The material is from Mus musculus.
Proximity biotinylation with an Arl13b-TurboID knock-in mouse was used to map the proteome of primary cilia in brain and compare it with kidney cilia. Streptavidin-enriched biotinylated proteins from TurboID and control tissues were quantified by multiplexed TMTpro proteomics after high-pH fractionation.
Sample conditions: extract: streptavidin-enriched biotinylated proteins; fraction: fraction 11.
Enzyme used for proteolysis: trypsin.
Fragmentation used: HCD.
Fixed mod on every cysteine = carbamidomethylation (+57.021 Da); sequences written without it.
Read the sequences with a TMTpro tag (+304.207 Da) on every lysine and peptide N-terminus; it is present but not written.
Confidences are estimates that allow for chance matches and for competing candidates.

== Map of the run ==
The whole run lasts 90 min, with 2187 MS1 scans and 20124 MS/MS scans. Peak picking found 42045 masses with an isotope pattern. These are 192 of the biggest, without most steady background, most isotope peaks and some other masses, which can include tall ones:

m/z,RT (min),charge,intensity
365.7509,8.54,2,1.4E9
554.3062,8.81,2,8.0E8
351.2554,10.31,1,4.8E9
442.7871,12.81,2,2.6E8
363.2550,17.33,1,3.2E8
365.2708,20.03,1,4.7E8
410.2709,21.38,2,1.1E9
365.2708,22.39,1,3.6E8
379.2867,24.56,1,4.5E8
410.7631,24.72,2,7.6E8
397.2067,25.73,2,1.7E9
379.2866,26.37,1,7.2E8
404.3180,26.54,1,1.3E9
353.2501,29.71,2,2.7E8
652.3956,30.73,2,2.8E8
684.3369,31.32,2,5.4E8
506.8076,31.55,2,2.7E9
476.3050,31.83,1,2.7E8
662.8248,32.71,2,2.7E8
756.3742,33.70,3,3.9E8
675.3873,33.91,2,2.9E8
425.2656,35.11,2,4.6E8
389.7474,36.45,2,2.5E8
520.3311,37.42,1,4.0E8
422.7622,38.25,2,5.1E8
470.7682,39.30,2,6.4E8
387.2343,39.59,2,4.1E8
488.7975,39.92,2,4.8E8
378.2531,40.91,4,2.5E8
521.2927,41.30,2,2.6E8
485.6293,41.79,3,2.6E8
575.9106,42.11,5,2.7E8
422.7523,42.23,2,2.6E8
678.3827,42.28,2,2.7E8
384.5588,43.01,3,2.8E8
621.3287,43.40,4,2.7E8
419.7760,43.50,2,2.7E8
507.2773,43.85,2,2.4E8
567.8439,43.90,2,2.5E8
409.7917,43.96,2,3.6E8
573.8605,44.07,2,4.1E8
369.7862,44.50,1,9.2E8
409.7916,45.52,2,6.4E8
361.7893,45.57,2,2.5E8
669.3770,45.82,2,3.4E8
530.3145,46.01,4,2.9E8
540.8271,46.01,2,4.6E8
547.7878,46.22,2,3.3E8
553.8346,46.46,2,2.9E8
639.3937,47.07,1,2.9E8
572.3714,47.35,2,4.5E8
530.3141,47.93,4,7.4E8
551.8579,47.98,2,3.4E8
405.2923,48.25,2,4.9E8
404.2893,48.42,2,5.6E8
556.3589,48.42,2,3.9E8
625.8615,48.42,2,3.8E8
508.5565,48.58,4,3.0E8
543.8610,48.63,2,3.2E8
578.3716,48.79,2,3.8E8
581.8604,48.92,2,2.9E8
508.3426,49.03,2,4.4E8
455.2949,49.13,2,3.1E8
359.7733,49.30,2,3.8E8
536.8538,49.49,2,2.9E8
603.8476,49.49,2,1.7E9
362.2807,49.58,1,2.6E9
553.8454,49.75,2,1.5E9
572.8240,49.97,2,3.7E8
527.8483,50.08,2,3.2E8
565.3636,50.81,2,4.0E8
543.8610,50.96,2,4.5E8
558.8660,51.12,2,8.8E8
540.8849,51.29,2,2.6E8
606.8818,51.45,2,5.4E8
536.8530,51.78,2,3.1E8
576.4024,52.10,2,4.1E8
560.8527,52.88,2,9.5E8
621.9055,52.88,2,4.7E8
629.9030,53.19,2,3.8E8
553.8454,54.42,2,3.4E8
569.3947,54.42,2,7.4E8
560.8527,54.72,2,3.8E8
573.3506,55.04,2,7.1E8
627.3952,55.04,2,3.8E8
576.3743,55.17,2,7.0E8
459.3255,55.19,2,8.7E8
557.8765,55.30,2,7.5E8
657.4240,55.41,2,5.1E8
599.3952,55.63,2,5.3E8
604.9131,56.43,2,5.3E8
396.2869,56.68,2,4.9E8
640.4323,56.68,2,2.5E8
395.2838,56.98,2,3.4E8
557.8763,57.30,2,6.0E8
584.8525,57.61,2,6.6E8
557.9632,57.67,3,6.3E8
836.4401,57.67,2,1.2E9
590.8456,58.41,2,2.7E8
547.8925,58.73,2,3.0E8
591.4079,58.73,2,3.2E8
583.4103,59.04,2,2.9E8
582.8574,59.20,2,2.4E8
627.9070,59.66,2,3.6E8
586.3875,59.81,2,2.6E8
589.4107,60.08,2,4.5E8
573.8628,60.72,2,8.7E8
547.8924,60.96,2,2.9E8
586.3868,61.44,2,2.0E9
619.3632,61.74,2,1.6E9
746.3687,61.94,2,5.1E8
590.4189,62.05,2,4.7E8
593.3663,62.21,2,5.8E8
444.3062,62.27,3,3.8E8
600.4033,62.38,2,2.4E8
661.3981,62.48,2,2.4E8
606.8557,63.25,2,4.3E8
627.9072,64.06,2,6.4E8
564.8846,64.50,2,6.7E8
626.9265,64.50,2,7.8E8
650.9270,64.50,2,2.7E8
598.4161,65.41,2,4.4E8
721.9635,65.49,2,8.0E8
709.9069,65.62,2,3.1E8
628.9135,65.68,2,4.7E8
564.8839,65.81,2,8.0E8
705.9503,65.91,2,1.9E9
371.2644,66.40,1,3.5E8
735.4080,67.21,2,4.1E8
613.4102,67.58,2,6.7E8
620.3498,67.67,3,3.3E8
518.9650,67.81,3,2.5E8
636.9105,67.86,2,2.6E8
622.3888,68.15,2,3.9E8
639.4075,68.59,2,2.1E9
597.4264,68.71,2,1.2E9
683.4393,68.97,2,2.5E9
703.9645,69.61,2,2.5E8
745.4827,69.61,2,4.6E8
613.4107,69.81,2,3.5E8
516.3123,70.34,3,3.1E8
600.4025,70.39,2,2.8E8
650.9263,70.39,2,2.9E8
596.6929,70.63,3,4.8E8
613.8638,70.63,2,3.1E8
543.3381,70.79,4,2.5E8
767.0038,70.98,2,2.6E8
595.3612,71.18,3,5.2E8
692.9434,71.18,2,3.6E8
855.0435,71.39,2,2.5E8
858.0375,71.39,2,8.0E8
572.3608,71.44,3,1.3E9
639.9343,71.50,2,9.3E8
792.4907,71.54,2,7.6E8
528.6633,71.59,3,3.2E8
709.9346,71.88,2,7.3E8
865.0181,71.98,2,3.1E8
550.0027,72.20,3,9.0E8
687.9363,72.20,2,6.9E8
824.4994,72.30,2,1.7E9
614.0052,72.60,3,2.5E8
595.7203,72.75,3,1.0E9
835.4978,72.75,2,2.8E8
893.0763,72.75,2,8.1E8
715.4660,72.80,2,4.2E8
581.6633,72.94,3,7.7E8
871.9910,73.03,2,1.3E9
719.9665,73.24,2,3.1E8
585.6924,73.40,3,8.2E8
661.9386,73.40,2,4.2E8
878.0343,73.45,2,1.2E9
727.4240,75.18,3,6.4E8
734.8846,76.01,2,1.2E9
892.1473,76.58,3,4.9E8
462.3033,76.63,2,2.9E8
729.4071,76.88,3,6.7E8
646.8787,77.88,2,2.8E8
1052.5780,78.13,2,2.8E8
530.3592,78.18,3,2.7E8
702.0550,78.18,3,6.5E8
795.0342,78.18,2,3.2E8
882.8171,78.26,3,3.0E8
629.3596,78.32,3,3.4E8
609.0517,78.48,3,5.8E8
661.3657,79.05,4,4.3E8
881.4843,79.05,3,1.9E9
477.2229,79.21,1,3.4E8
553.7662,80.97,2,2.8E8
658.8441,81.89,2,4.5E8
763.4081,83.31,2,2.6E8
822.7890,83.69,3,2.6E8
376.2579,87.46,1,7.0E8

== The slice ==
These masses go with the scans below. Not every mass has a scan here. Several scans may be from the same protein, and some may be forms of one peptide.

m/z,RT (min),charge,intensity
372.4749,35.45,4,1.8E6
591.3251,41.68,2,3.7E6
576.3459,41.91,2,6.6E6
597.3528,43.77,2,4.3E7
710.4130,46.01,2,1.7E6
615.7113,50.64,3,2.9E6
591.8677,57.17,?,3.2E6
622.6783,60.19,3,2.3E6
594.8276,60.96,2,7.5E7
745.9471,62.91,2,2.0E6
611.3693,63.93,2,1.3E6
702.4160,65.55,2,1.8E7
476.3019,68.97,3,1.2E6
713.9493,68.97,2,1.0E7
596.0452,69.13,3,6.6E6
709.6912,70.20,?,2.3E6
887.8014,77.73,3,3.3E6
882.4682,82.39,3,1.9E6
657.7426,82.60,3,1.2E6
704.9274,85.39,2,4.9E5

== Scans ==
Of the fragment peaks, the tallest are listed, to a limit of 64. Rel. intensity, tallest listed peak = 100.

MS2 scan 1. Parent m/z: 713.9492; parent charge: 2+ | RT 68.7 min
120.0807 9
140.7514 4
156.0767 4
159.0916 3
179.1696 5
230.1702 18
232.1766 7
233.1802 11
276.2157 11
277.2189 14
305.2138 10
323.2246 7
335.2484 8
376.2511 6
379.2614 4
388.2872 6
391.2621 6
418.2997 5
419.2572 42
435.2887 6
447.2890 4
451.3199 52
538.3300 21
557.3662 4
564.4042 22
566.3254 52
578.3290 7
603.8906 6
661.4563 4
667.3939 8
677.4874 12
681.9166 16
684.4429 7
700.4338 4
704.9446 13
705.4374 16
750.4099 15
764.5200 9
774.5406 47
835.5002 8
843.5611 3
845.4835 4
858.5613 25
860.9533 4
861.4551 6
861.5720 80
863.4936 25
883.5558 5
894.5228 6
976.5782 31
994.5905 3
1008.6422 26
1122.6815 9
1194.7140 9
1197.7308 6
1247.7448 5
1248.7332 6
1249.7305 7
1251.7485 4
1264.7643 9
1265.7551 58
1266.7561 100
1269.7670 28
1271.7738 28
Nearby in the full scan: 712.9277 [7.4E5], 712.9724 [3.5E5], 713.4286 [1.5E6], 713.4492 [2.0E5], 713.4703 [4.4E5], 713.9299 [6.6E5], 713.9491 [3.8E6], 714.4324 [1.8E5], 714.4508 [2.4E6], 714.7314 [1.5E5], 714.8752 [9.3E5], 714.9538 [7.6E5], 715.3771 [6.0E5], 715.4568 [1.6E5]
What it could be:
1) NFPSLIK (confidence 99%)
Fragment annotation: 451.3199 y1, 564.4042 y2, 677.4874 y3, 764.5200 y4, 861.5720 y5, 1008.6422 y6, 419.2572 b1, 566.3254 b2, 750.4099 b4, 863.4936 b5, 976.5782 b6, 843.5611 y5-18, 845.4835 b5-18, 391.2621 a1, 538.3300 a2, 835.5002 a5, 704.9446 precursor-18^2+, 705.4374 precursor-17^2+, 120.0807 imm F, 305.2138 tag ion

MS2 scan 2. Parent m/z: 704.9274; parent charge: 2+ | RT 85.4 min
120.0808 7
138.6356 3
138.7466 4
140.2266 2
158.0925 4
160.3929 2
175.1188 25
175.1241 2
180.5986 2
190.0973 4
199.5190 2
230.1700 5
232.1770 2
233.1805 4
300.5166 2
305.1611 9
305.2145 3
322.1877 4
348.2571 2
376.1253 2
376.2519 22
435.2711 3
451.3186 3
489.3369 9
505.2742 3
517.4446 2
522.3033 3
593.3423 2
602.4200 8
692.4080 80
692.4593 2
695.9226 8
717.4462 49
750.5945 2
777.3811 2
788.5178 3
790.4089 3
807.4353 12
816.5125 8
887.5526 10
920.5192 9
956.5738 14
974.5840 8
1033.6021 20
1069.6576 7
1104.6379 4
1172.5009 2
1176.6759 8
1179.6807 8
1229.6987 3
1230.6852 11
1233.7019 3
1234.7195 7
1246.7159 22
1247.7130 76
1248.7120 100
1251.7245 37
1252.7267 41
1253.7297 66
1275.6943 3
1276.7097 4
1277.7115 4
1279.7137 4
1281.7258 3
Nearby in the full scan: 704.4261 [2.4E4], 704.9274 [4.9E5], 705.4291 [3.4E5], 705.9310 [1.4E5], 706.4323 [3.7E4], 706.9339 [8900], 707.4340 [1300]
What it could be:
1) ALLDVASLFR (confidence 99%)
Fragment annotation: 175.1188 y1, 322.1877 y2, 435.2711 y3, 522.3033 y4, 593.3423 y5, 692.4080 y6, 807.4353 y7, 920.5192 y8, 1033.6021 y9, 376.2519 b1, 489.3369 b2, 602.4200 b3, 717.4462 b4, 816.5125 b5, 887.5526 b6, 974.5840 b7, 158.0925 y1-17, 305.1611 y2-17, 505.2742 y4-17, 790.4089 y7-17, 956.5738 b7-18, 1069.6576 b8-18, 348.2571 a1, 788.5178 a5, 695.9226 precursor-18^2+, 120.0808 imm F, 305.2145 tag ion

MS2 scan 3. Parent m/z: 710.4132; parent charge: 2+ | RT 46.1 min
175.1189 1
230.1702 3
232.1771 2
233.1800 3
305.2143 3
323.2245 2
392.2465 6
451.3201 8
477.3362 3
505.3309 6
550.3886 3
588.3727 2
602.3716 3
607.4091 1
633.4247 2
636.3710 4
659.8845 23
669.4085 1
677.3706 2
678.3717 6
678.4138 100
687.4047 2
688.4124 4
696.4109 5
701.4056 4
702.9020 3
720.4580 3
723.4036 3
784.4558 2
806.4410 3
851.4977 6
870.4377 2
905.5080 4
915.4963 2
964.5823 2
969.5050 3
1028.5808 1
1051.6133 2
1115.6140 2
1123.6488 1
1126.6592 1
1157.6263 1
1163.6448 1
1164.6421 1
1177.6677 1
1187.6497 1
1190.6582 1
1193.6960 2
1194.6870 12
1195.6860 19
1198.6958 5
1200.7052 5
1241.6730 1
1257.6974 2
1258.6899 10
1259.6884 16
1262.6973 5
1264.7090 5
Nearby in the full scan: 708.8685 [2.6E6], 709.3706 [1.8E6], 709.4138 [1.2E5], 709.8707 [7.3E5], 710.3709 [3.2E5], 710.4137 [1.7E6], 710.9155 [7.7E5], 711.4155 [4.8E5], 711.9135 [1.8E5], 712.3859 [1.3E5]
What it could be:
1) SIMSM[+15.9949]VK (confidence 90%)
Fragment annotation: 451.3201 y1, 550.3886 y2, 784.4558 y4, 915.4963 y5, 1028.5808 y6, 392.2465 b1, 505.3309 b2, 636.3710 b3, 723.4036 b4, 870.4377 b5, 969.5050 b6, 633.4247 y3-64, 720.4580 y4-64, 851.4977 y5-64, 964.5823 y6-64, 806.4410 b5-64, 905.5080 b6-64, 477.3362 a2, 678.4138 precursor-64^2+, 701.4056 precursor-18^2+, 305.2143 tag ion

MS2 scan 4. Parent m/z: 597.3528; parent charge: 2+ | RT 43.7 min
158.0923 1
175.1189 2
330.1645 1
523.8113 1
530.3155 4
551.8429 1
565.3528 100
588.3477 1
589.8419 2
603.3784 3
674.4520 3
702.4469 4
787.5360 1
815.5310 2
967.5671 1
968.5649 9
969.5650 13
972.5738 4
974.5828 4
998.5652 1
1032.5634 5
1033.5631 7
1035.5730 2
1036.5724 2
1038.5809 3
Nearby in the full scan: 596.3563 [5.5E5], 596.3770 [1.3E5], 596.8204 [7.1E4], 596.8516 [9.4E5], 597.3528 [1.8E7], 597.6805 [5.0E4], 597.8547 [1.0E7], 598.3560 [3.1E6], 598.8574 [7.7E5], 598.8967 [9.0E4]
What it could be:
1) GLQVLM[+15.9949]GR (confidence 90%)
Fragment annotation: 175.1189 y1, 603.3784 b3, 702.4469 b4, 815.5310 b5, 158.0923 y1-17, 674.4520 a4, 787.5360 a5, 565.3528 precursor-64^2+, 588.3477 precursor-18^2+

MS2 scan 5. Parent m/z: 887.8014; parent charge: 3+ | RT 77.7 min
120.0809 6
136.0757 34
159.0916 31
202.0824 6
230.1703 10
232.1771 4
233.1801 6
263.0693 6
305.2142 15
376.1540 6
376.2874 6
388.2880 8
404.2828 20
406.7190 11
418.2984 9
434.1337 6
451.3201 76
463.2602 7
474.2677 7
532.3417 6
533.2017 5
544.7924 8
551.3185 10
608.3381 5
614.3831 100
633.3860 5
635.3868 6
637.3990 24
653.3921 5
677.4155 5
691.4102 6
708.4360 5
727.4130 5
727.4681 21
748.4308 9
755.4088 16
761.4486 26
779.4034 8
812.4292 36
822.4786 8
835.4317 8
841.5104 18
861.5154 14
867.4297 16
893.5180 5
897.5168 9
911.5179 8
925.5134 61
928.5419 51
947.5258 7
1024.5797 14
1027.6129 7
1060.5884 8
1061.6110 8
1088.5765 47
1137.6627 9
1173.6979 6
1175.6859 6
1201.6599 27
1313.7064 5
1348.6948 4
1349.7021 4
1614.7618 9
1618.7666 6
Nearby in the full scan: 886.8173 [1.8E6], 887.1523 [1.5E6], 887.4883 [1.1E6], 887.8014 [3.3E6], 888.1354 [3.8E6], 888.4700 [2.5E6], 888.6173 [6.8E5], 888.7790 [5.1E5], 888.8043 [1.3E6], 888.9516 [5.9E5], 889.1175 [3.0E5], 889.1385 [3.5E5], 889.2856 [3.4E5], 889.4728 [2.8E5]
What it could be:
1) VM[+15.9949]GFGLYLM[+15.9949]DGNVSNIYK (confidence 99%)
Fragment annotation: 451.3201 y1, 614.3831 y2, 727.4681 y3, 841.5104 y4, 928.5419 y5, 1027.6129 y6, 1313.7064 y9, 404.2828 b1, 551.3185 b2, 608.3381 b3, 755.4088 b4, 812.4292 b5, 925.5134 b6, 1088.5765 b7, 1201.6599 b8, 1348.6948 b9, 911.5179 y5-17, 691.4102 b4-64, 748.4308 b5-64, 861.5154 b6-64, 1024.5797 b7-64, 1137.6627 b8-64, 376.2874 a1, 727.4130 a4, 897.5168 a6, 1060.5884 a7, 202.0824 internal SN, 263.0693 internal M[+15.9949]D, 376.1540 internal LM[+15.9949]D, 434.1337 internal M[+15.9949]DGN, 120.0809 imm F, 136.0757 imm Y, 305.2142 tag ion, 1349.7021 b9 isotope

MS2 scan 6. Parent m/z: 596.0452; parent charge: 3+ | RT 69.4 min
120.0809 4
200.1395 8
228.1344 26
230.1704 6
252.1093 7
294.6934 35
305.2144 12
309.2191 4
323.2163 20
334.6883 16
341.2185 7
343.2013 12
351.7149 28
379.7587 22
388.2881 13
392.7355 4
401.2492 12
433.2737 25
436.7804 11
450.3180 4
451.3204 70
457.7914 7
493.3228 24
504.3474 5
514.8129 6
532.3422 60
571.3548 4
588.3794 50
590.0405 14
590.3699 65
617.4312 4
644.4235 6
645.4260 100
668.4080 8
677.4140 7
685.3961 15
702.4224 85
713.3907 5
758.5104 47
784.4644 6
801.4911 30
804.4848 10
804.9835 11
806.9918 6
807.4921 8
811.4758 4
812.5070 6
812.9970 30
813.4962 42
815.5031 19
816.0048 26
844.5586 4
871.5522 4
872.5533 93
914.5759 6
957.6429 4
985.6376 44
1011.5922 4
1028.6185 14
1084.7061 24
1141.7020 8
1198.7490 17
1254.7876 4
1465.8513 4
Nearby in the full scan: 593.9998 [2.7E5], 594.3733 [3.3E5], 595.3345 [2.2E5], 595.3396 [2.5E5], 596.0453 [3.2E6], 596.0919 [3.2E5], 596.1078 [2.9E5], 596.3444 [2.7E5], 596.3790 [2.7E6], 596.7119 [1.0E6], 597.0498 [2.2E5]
What it could be:
1) QVIINLVNHK (confidence 99%)
Fragment annotation: 451.3204 y1, 588.3794 y2, 294.6934 y2^2+, 702.4224 y3, 351.7149 y3^2+, 801.4911 y4, 401.2492 y4^2+, 914.5759 y5, 457.7914 y5^2+, 1028.6185 y6, 514.8129 y6^2+, 1141.7020 y7, 571.3548 y7^2+, 1254.7876 y8, 433.2737 b1, 532.3422 b2, 645.4260 b3, 758.5104 b4, 872.5533 b5, 985.6376 b6, 1084.7061 b7, 1198.7490 b8, 668.4080 b9^2+, 685.3961 y3-17, 343.2013 y3-17^2+, 784.4644 y4-17, 392.7355 y4-17^2+, 1011.5922 y6-17, 504.3474 a2, 617.4312 a3, 844.5586 a5, 957.6429 a6, 590.0405 precursor-18^3+, 590.3699 precursor-17^3+, 200.1395 internal IN-28, 228.1344 internal IN, 252.1093 internal NH, 341.2185 internal IIN, 305.2144 tag ion

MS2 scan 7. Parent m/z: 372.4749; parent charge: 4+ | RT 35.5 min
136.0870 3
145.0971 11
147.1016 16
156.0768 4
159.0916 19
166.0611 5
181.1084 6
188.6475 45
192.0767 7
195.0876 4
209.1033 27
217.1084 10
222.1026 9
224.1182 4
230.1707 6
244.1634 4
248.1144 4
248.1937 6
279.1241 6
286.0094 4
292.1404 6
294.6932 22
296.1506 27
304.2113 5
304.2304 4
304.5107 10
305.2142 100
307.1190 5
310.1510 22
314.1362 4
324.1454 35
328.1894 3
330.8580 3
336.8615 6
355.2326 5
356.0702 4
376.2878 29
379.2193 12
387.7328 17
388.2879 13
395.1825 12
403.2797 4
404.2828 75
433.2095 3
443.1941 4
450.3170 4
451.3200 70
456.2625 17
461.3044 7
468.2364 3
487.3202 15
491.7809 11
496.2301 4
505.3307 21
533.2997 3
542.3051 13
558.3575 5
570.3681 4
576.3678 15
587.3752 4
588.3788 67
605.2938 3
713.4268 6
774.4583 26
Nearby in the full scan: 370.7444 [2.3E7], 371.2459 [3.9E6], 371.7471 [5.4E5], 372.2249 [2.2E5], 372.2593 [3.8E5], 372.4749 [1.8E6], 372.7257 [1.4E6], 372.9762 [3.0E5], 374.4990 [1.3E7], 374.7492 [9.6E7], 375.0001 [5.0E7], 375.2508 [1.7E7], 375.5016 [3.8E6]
What it could be:
1) VTAHWHK (confidence 99%)
Fragment annotation: 451.3200 y1, 588.3788 y2, 294.6932 y2^2+, 774.4583 y3, 387.7328 y3^2+, 456.2625 y4^2+, 304.5107 y4^3+, 491.7809 y5^2+, 328.1894 y5^3+, 542.3051 y6^2+, 404.2828 b1, 505.3307 b2, 576.3678 b3, 713.4268 b4, 570.3681 y2-18, 379.2193 y3-17^2+, 533.2997 y6-18^2+, 487.3202 b2-18, 558.3575 b3-18, 376.2878 a1, 181.1084 internal AH-28, 209.1033 internal AH, 292.1404 internal TAH-18, 296.1506 internal HW-28, 310.1510 internal TAH, 324.1454 internal HW, 395.1825 internal AHW, 496.2301 internal TAHW, 159.0916 imm W, 305.2142 tag ion

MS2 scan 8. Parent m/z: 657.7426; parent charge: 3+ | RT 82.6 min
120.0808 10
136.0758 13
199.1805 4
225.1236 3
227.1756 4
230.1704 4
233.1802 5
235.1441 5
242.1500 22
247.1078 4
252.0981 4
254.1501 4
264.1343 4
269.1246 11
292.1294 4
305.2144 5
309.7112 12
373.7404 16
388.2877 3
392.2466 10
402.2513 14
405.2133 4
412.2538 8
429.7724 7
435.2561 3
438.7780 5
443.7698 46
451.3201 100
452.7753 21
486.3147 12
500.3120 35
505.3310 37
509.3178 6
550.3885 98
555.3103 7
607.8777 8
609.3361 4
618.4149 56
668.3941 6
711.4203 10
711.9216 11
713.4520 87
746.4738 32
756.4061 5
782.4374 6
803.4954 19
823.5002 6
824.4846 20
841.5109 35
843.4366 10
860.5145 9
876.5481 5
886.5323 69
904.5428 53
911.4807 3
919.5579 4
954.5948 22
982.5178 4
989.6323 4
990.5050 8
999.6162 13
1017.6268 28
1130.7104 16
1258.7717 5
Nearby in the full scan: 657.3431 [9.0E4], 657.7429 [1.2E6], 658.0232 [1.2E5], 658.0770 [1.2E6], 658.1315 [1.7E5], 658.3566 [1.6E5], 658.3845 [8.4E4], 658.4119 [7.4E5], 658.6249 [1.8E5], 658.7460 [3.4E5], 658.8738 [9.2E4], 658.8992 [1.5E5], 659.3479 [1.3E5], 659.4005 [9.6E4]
What it could be:
1) SLLQGTILQYVK (confidence 99%)
Fragment annotation: 451.3201 y1, 550.3885 y2, 713.4520 y3, 841.5109 y4, 954.5948 y5, 392.2466 b1, 505.3310 b2, 618.4149 b3, 746.4738 b4, 803.4954 b5, 904.5428 b6, 1017.6268 b7, 1130.7104 b8, 1258.7717 b9, 823.5002 y4-18, 824.4846 y4-17, 886.5323 b6-18, 999.6162 b7-18, 876.5481 a6, 989.6323 a7, 199.1805 internal LL-28, 227.1756 internal LL, 242.1500 internal LQ, 264.1343 internal QY-28, 292.1294 internal QY, 405.2133 internal LQY, 412.2538 internal LLQG, 136.0758 imm Y, 305.2144 tag ion

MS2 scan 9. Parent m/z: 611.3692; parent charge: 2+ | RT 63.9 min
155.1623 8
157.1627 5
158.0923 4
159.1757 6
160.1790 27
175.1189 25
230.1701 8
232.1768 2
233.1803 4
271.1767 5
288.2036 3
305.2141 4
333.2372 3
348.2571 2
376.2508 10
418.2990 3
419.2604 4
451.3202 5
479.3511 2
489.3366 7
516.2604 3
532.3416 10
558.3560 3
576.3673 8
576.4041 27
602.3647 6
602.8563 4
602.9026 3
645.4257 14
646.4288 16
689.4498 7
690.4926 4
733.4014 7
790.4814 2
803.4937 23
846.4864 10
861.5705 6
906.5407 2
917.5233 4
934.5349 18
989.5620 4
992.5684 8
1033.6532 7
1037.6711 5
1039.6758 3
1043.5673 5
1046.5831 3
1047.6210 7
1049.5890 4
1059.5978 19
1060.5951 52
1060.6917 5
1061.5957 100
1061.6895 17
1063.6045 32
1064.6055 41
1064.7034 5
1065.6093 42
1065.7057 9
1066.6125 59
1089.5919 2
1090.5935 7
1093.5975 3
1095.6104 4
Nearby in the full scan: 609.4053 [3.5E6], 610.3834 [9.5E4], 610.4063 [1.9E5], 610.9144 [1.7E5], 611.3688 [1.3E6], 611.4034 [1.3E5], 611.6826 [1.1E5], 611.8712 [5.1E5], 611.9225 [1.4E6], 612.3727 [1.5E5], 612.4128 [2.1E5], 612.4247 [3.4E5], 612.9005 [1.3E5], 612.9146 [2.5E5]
What it could be:
1) ALSLNMIR (confidence 99%)
Fragment annotation: 175.1189 y1, 288.2036 y2, 733.4014 y6, 846.4864 y7, 376.2508 b1, 489.3366 b2, 576.3673 b3, 689.4498 b4, 803.4937 b5, 934.5349 b6, 1047.6210 b7, 158.0923 y1-17, 271.1767 y2-17, 516.2604 y4-17, 558.3560 b3-18, 348.2571 a1, 906.5407 a6, 602.3647 precursor-18^2+, 602.8563 precursor-17^2+, 305.2141 tag ion

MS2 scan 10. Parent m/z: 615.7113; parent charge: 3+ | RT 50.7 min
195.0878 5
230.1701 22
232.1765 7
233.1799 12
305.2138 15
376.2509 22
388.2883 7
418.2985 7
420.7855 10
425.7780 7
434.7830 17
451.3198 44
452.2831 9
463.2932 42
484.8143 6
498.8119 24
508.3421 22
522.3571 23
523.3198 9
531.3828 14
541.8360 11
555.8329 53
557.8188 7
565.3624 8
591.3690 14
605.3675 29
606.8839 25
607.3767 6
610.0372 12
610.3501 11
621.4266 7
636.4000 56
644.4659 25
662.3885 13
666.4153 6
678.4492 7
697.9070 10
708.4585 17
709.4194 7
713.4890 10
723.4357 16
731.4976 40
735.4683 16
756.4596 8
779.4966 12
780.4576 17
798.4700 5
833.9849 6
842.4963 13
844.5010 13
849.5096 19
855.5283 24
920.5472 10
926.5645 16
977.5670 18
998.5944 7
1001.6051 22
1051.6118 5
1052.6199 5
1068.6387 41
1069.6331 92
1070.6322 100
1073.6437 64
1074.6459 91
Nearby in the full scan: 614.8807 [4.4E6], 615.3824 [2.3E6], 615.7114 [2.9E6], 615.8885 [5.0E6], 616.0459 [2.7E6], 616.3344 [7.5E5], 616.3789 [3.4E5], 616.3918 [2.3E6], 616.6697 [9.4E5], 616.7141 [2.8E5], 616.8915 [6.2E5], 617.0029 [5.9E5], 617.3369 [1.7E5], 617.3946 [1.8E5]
What it could be:
1) LLLSHGANVNAK (confidence 99%)
Fragment annotation: 451.3198 y1, 522.3571 y2, 636.4000 y3, 735.4683 y4, 849.5096 y5, 920.5472 y6, 977.5670 y7, 557.8188 y8^2+, 418.2985 b1, 531.3828 b2, 644.4659 b3, 731.4976 b4, 434.7830 b5^2+, 463.2932 b6^2+, 498.8119 b7^2+, 555.8329 b8^2+, 605.3675 b9^2+, 662.3885 b10^2+, 697.9070 b11^2+, 713.4890 b4-18, 425.7780 b5-18^2+, 610.0372 precursor-17^3+, 305.2138 tag ion

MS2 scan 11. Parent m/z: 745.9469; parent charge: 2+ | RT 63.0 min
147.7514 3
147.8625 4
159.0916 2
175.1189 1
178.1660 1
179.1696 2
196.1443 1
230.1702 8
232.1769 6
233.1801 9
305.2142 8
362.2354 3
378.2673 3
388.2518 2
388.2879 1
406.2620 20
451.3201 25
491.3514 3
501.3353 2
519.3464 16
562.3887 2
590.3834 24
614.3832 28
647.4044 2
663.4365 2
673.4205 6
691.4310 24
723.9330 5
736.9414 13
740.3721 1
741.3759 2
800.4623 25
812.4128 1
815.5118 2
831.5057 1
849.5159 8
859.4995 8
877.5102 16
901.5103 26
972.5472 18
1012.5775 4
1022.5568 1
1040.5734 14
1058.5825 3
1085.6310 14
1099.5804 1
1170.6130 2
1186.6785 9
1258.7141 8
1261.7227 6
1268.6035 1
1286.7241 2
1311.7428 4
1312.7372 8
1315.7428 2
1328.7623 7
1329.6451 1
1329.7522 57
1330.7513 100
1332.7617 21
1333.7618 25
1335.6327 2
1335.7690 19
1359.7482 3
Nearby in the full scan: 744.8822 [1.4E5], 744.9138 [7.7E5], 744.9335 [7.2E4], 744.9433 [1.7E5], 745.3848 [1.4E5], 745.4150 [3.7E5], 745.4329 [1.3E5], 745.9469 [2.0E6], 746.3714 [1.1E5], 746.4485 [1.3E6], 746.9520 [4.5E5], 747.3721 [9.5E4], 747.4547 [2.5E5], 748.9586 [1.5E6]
What it could be:
1) TLATWYK (confidence 99%)
Fragment annotation: 451.3201 y1, 614.3832 y2, 800.4623 y3, 901.5103 y4, 972.5472 y5, 1085.6310 y6, 406.2620 b1, 519.3464 b2, 590.3834 b3, 691.4310 b4, 877.5102 b5, 1040.5734 b6, 501.3353 b2-18, 673.4205 b4-18, 859.4995 b5-18, 1022.5568 b6-18, 378.2673 a1, 491.3514 a2, 562.3887 a3, 663.4365 a4, 849.5159 a5, 1012.5775 a6, 736.9414 precursor-18^2+, 159.0916 imm W, 305.2142 tag ion

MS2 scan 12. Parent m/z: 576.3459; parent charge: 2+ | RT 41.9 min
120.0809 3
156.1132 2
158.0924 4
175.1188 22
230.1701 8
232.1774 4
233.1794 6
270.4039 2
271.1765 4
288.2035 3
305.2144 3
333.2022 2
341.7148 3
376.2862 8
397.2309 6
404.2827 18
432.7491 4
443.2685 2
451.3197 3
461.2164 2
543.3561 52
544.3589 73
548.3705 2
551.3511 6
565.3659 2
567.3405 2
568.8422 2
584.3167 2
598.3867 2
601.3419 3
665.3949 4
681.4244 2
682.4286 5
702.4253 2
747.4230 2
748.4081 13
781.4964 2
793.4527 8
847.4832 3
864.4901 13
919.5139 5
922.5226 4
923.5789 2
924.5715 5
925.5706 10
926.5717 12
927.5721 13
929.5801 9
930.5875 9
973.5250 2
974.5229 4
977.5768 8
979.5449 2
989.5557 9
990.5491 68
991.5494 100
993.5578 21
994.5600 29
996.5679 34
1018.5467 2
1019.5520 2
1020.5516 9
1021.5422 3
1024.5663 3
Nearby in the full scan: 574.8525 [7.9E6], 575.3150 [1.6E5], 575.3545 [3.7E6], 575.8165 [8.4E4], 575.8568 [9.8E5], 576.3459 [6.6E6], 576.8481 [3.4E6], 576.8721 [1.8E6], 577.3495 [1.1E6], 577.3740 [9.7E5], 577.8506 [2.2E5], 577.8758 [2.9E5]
What it could be:
1) VFNQAIR (confidence 99%)
Fragment annotation: 175.1188 y1, 288.2035 y2, 601.3419 y5, 748.4081 y6, 404.2827 b1, 551.3511 b2, 665.3949 b3, 793.4527 b4, 864.4901 b5, 977.5768 b6, 158.0924 y1-17, 271.1765 y2-17, 584.3167 y5-17, 376.2862 a1, 567.3405 precursor-18^2+, 120.0809 imm F, 305.2144 tag ion

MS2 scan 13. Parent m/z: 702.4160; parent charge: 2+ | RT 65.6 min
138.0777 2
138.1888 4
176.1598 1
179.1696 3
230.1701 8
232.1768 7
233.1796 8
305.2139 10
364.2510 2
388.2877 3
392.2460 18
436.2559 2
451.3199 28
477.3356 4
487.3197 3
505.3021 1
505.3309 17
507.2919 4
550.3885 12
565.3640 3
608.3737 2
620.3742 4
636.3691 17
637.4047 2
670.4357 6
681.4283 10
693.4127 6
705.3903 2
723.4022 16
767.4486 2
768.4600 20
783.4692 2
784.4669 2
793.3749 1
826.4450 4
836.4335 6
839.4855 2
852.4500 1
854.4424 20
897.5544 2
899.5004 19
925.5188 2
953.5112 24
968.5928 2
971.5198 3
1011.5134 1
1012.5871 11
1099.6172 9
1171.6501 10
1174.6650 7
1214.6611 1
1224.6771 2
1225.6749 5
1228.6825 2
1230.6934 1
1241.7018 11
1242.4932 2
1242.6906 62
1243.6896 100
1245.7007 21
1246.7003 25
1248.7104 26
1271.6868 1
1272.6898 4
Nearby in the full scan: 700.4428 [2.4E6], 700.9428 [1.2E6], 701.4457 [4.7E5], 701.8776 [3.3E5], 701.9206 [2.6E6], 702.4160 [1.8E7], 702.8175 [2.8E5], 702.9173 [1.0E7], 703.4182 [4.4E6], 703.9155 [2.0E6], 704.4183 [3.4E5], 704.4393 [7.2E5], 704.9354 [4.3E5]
Compared with scan 3, this peptide measures about 15.99 Da lighter. The peaks in common include scan 3's b1, b2, b3, b4, y1 and y2. Moved by the same mass: scan 3's b5 to 854.4424, b6 to 953.5112, y4 to 768.4600, y5 to 899.5004, y6 to 1012.5871.
What it could be:
1) SIMSMVK (confidence 99%)
Fragment annotation: 451.3199 y1, 550.3885 y2, 681.4283 y3, 768.4600 y4, 899.5004 y5, 1012.5871 y6, 392.2460 b1, 505.3309 b2, 636.3691 b3, 723.4022 b4, 854.4424 b5, 953.5112 b6, 487.3197 b2-18, 705.3903 b4-18, 836.4335 b5-18, 364.2510 a1, 477.3356 a2, 608.3737 a3, 826.4450 a5, 925.5188 a6, 693.4127 precursor-18^2+, 305.2139 tag ion

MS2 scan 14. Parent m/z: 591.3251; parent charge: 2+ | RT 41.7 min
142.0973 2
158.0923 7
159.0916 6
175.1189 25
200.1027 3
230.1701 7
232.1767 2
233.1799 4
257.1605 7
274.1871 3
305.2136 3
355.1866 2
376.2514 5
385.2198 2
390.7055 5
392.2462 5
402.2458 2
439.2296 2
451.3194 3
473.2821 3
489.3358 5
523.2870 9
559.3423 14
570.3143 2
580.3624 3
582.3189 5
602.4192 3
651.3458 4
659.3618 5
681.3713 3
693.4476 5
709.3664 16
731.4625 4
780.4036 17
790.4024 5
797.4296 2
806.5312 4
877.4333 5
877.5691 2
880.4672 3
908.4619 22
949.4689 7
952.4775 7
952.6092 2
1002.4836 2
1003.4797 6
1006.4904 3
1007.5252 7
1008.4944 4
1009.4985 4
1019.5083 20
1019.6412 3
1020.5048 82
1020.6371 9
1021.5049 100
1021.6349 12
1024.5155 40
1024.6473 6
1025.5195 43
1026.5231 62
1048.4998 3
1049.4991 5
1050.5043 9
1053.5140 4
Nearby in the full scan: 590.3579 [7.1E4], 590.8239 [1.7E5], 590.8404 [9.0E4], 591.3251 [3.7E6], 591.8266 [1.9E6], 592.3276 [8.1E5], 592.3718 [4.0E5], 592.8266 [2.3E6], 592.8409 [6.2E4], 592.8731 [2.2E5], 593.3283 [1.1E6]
What it could be:
1) SMWAQVR (confidence 99%)
Fragment annotation: 175.1189 y1, 274.1871 y2, 402.2458 y3, 473.2821 y4, 659.3618 y5, 790.4024 y6, 392.2462 b1, 523.2870 b2, 709.3664 b3, 780.4036 b4, 908.4619 b5, 1007.5252 b6, 158.0923 y1-17, 257.1605 y2-17, 385.2198 y3-17, 681.3713 a3, 880.4672 a5, 582.3189 precursor-18^2+, 159.0916 imm W, 305.2136 tag ion

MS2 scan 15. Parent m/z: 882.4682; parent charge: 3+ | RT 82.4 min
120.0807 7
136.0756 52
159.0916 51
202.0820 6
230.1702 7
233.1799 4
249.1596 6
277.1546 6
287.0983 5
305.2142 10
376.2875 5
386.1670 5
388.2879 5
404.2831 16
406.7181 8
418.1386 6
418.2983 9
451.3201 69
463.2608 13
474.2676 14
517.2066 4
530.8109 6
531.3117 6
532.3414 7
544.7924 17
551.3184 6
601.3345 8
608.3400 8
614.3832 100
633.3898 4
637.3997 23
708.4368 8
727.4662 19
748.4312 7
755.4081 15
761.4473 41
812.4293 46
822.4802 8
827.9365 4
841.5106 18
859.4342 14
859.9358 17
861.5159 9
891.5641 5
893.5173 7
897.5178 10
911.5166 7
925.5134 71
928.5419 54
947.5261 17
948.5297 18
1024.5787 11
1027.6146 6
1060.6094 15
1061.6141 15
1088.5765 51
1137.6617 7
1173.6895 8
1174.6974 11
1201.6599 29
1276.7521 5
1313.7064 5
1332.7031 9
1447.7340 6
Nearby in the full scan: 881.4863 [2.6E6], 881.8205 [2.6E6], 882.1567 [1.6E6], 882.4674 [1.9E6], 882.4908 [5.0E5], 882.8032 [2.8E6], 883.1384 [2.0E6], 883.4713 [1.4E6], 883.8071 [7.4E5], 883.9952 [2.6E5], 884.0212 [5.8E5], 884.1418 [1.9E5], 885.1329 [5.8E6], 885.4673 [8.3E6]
Compared with scan 5, this peptide measures about 16.00 Da lighter. Recurring here: scan 5's b8, y1, y2, y3, y4, y5, y6 and y9. Moved by the same mass: scan 5's b9 to 1332.7031.
What it could be:
1) VM[+15.9949]GFGLYLMDGNVSNIYK (confidence 99%)
Fragment annotation: 451.3201 y1, 614.3832 y2, 727.4662 y3, 841.5106 y4, 928.5419 y5, 1027.6146 y6, 1313.7064 y9, 404.2831 b1, 551.3184 b2, 608.3400 b3, 755.4081 b4, 812.4293 b5, 925.5134 b6, 1088.5765 b7, 1201.6599 b8, 1332.7031 b9, 1447.7340 b10, 911.5166 y5-17, 748.4312 b5-64, 861.5159 b6-64, 1024.5787 b7-64, 1137.6617 b8-64, 376.2875 a1, 897.5178 a6, 202.0820 internal SN, 249.1596 internal LY-28, 277.1546 internal LY, 287.0983 internal DGN, 386.1670 internal DGNV, 418.1386 internal MDGN, 120.0807 imm F, 136.0756 imm Y, 305.2142 tag ion
Likely interfering peptide: INTQWLLTSGTTEANAWK, 3+, precursor 881.49. Ions: 532.3414 b2, 633.3898 b3, 637.3997 y2, 708.4368 y3, 761.4473 b4, 822.4802 y4, 893.5173 y5, 947.5261 b5, 1060.6094 b6, 1173.6895 b7

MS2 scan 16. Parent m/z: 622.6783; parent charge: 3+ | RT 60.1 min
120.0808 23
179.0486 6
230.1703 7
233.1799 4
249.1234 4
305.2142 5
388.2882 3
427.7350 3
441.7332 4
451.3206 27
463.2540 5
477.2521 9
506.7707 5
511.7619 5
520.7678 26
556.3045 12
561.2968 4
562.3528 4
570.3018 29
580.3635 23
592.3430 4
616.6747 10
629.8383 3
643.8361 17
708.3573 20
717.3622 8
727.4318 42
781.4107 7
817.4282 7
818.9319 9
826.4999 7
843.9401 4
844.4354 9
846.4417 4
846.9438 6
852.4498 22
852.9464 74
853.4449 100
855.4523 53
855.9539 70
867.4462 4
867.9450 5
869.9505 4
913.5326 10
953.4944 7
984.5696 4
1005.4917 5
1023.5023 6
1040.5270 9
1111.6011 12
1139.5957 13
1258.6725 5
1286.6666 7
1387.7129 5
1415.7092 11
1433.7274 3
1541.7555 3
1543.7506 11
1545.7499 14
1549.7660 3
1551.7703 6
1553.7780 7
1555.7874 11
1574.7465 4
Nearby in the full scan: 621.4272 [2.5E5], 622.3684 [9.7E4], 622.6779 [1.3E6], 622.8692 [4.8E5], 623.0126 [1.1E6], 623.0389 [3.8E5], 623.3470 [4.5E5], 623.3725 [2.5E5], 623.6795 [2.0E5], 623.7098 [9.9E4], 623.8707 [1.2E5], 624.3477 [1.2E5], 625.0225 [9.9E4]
What it could be:
1) RNCFASVFEK (confidence 99%)
Fragment annotation: 451.3206 y1, 580.3635 y2, 727.4318 y3, 826.4999 y4, 913.5326 y5, 984.5696 y6, 441.7332 b4^2+, 953.4944 b5, 477.2521 b5^2+, 1040.5270 b6, 520.7678 b6^2+, 1139.5957 b7, 570.3018 b7^2+, 1286.6666 b8, 643.8361 b8^2+, 1415.7092 b9, 708.3573 b9^2+, 562.3528 y2-18, 1387.7129 y9-18, 1023.5023 b6-17, 511.7619 b6-18^2+, 561.2968 b7-18^2+, 1111.6011 a7, 1258.6725 a8, 616.6747 precursor-18^3+, 120.0808 imm F, 305.2142 tag ion

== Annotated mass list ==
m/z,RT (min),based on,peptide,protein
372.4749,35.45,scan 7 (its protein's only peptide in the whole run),VTAHWHK,Trappc5 (rests on one peptide)
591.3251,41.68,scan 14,SMWAQVR,Cpt1c
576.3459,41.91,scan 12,VFNQAIR,Cyfip2
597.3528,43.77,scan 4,GLQVLM[+15.9949]GR,Cyfip2 (or a close relative)
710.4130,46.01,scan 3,SIMSM[+15.9949]VK,Oga
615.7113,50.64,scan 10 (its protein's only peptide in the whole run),LLLSHGANVNAK,Ppp1r16b (rests on one peptide)
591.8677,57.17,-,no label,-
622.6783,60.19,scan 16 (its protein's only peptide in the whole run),RNCFASVFEK,Arpc2 (rests on one peptide)
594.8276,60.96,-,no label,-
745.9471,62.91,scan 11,TLATWYK,Oga
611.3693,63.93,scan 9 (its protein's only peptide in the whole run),ALSLNMIR,Hibch (rests on one peptide)
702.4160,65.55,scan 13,SIMSMVK,Oga
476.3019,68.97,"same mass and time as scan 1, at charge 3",NFPSLIK,Oga
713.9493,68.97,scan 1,NFPSLIK,Oga
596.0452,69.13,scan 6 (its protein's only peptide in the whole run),QVIINLVNHK,Sacm1l (rests on one peptide)
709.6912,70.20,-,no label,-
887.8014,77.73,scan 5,VM[+15.9949]GFGLYLM[+15.9949]DGNVSNIYK,Cyfip2
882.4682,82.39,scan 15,VM[+15.9949]GFGLYLMDGNVSNIYK,Cyfip2
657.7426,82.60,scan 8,SLLQGTILQYVK,Cyfip2 (or a close relative)
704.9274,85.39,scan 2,ALLDVASLFR,Cpt1c

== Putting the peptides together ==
- Scans 1, 3, 11 and 13: 3 peptides of Protein O-GlcNAcase (Oga, Q9EQQ9). These scans cover residues 327-333, 649-655 and 838-844 of its 916 residues.
- Scans 2 and 14: 2 peptides of Palmitoyl thioesterase CPT1C (Cpt1c, Q8BGD5). These scans cover residues 387-393 and 752-761 of its 798 residues.
- Scans 4, 5, 8, 12 and 15: 4 peptides of Cytoplasmic FMR1-interacting protein 2 (Cyfip2, Q5SQX6). These scans cover residues 266-283, 459-466, 470-476 and 938-949 of its 1253 residues. 2 of the peptides could also come from a close relative.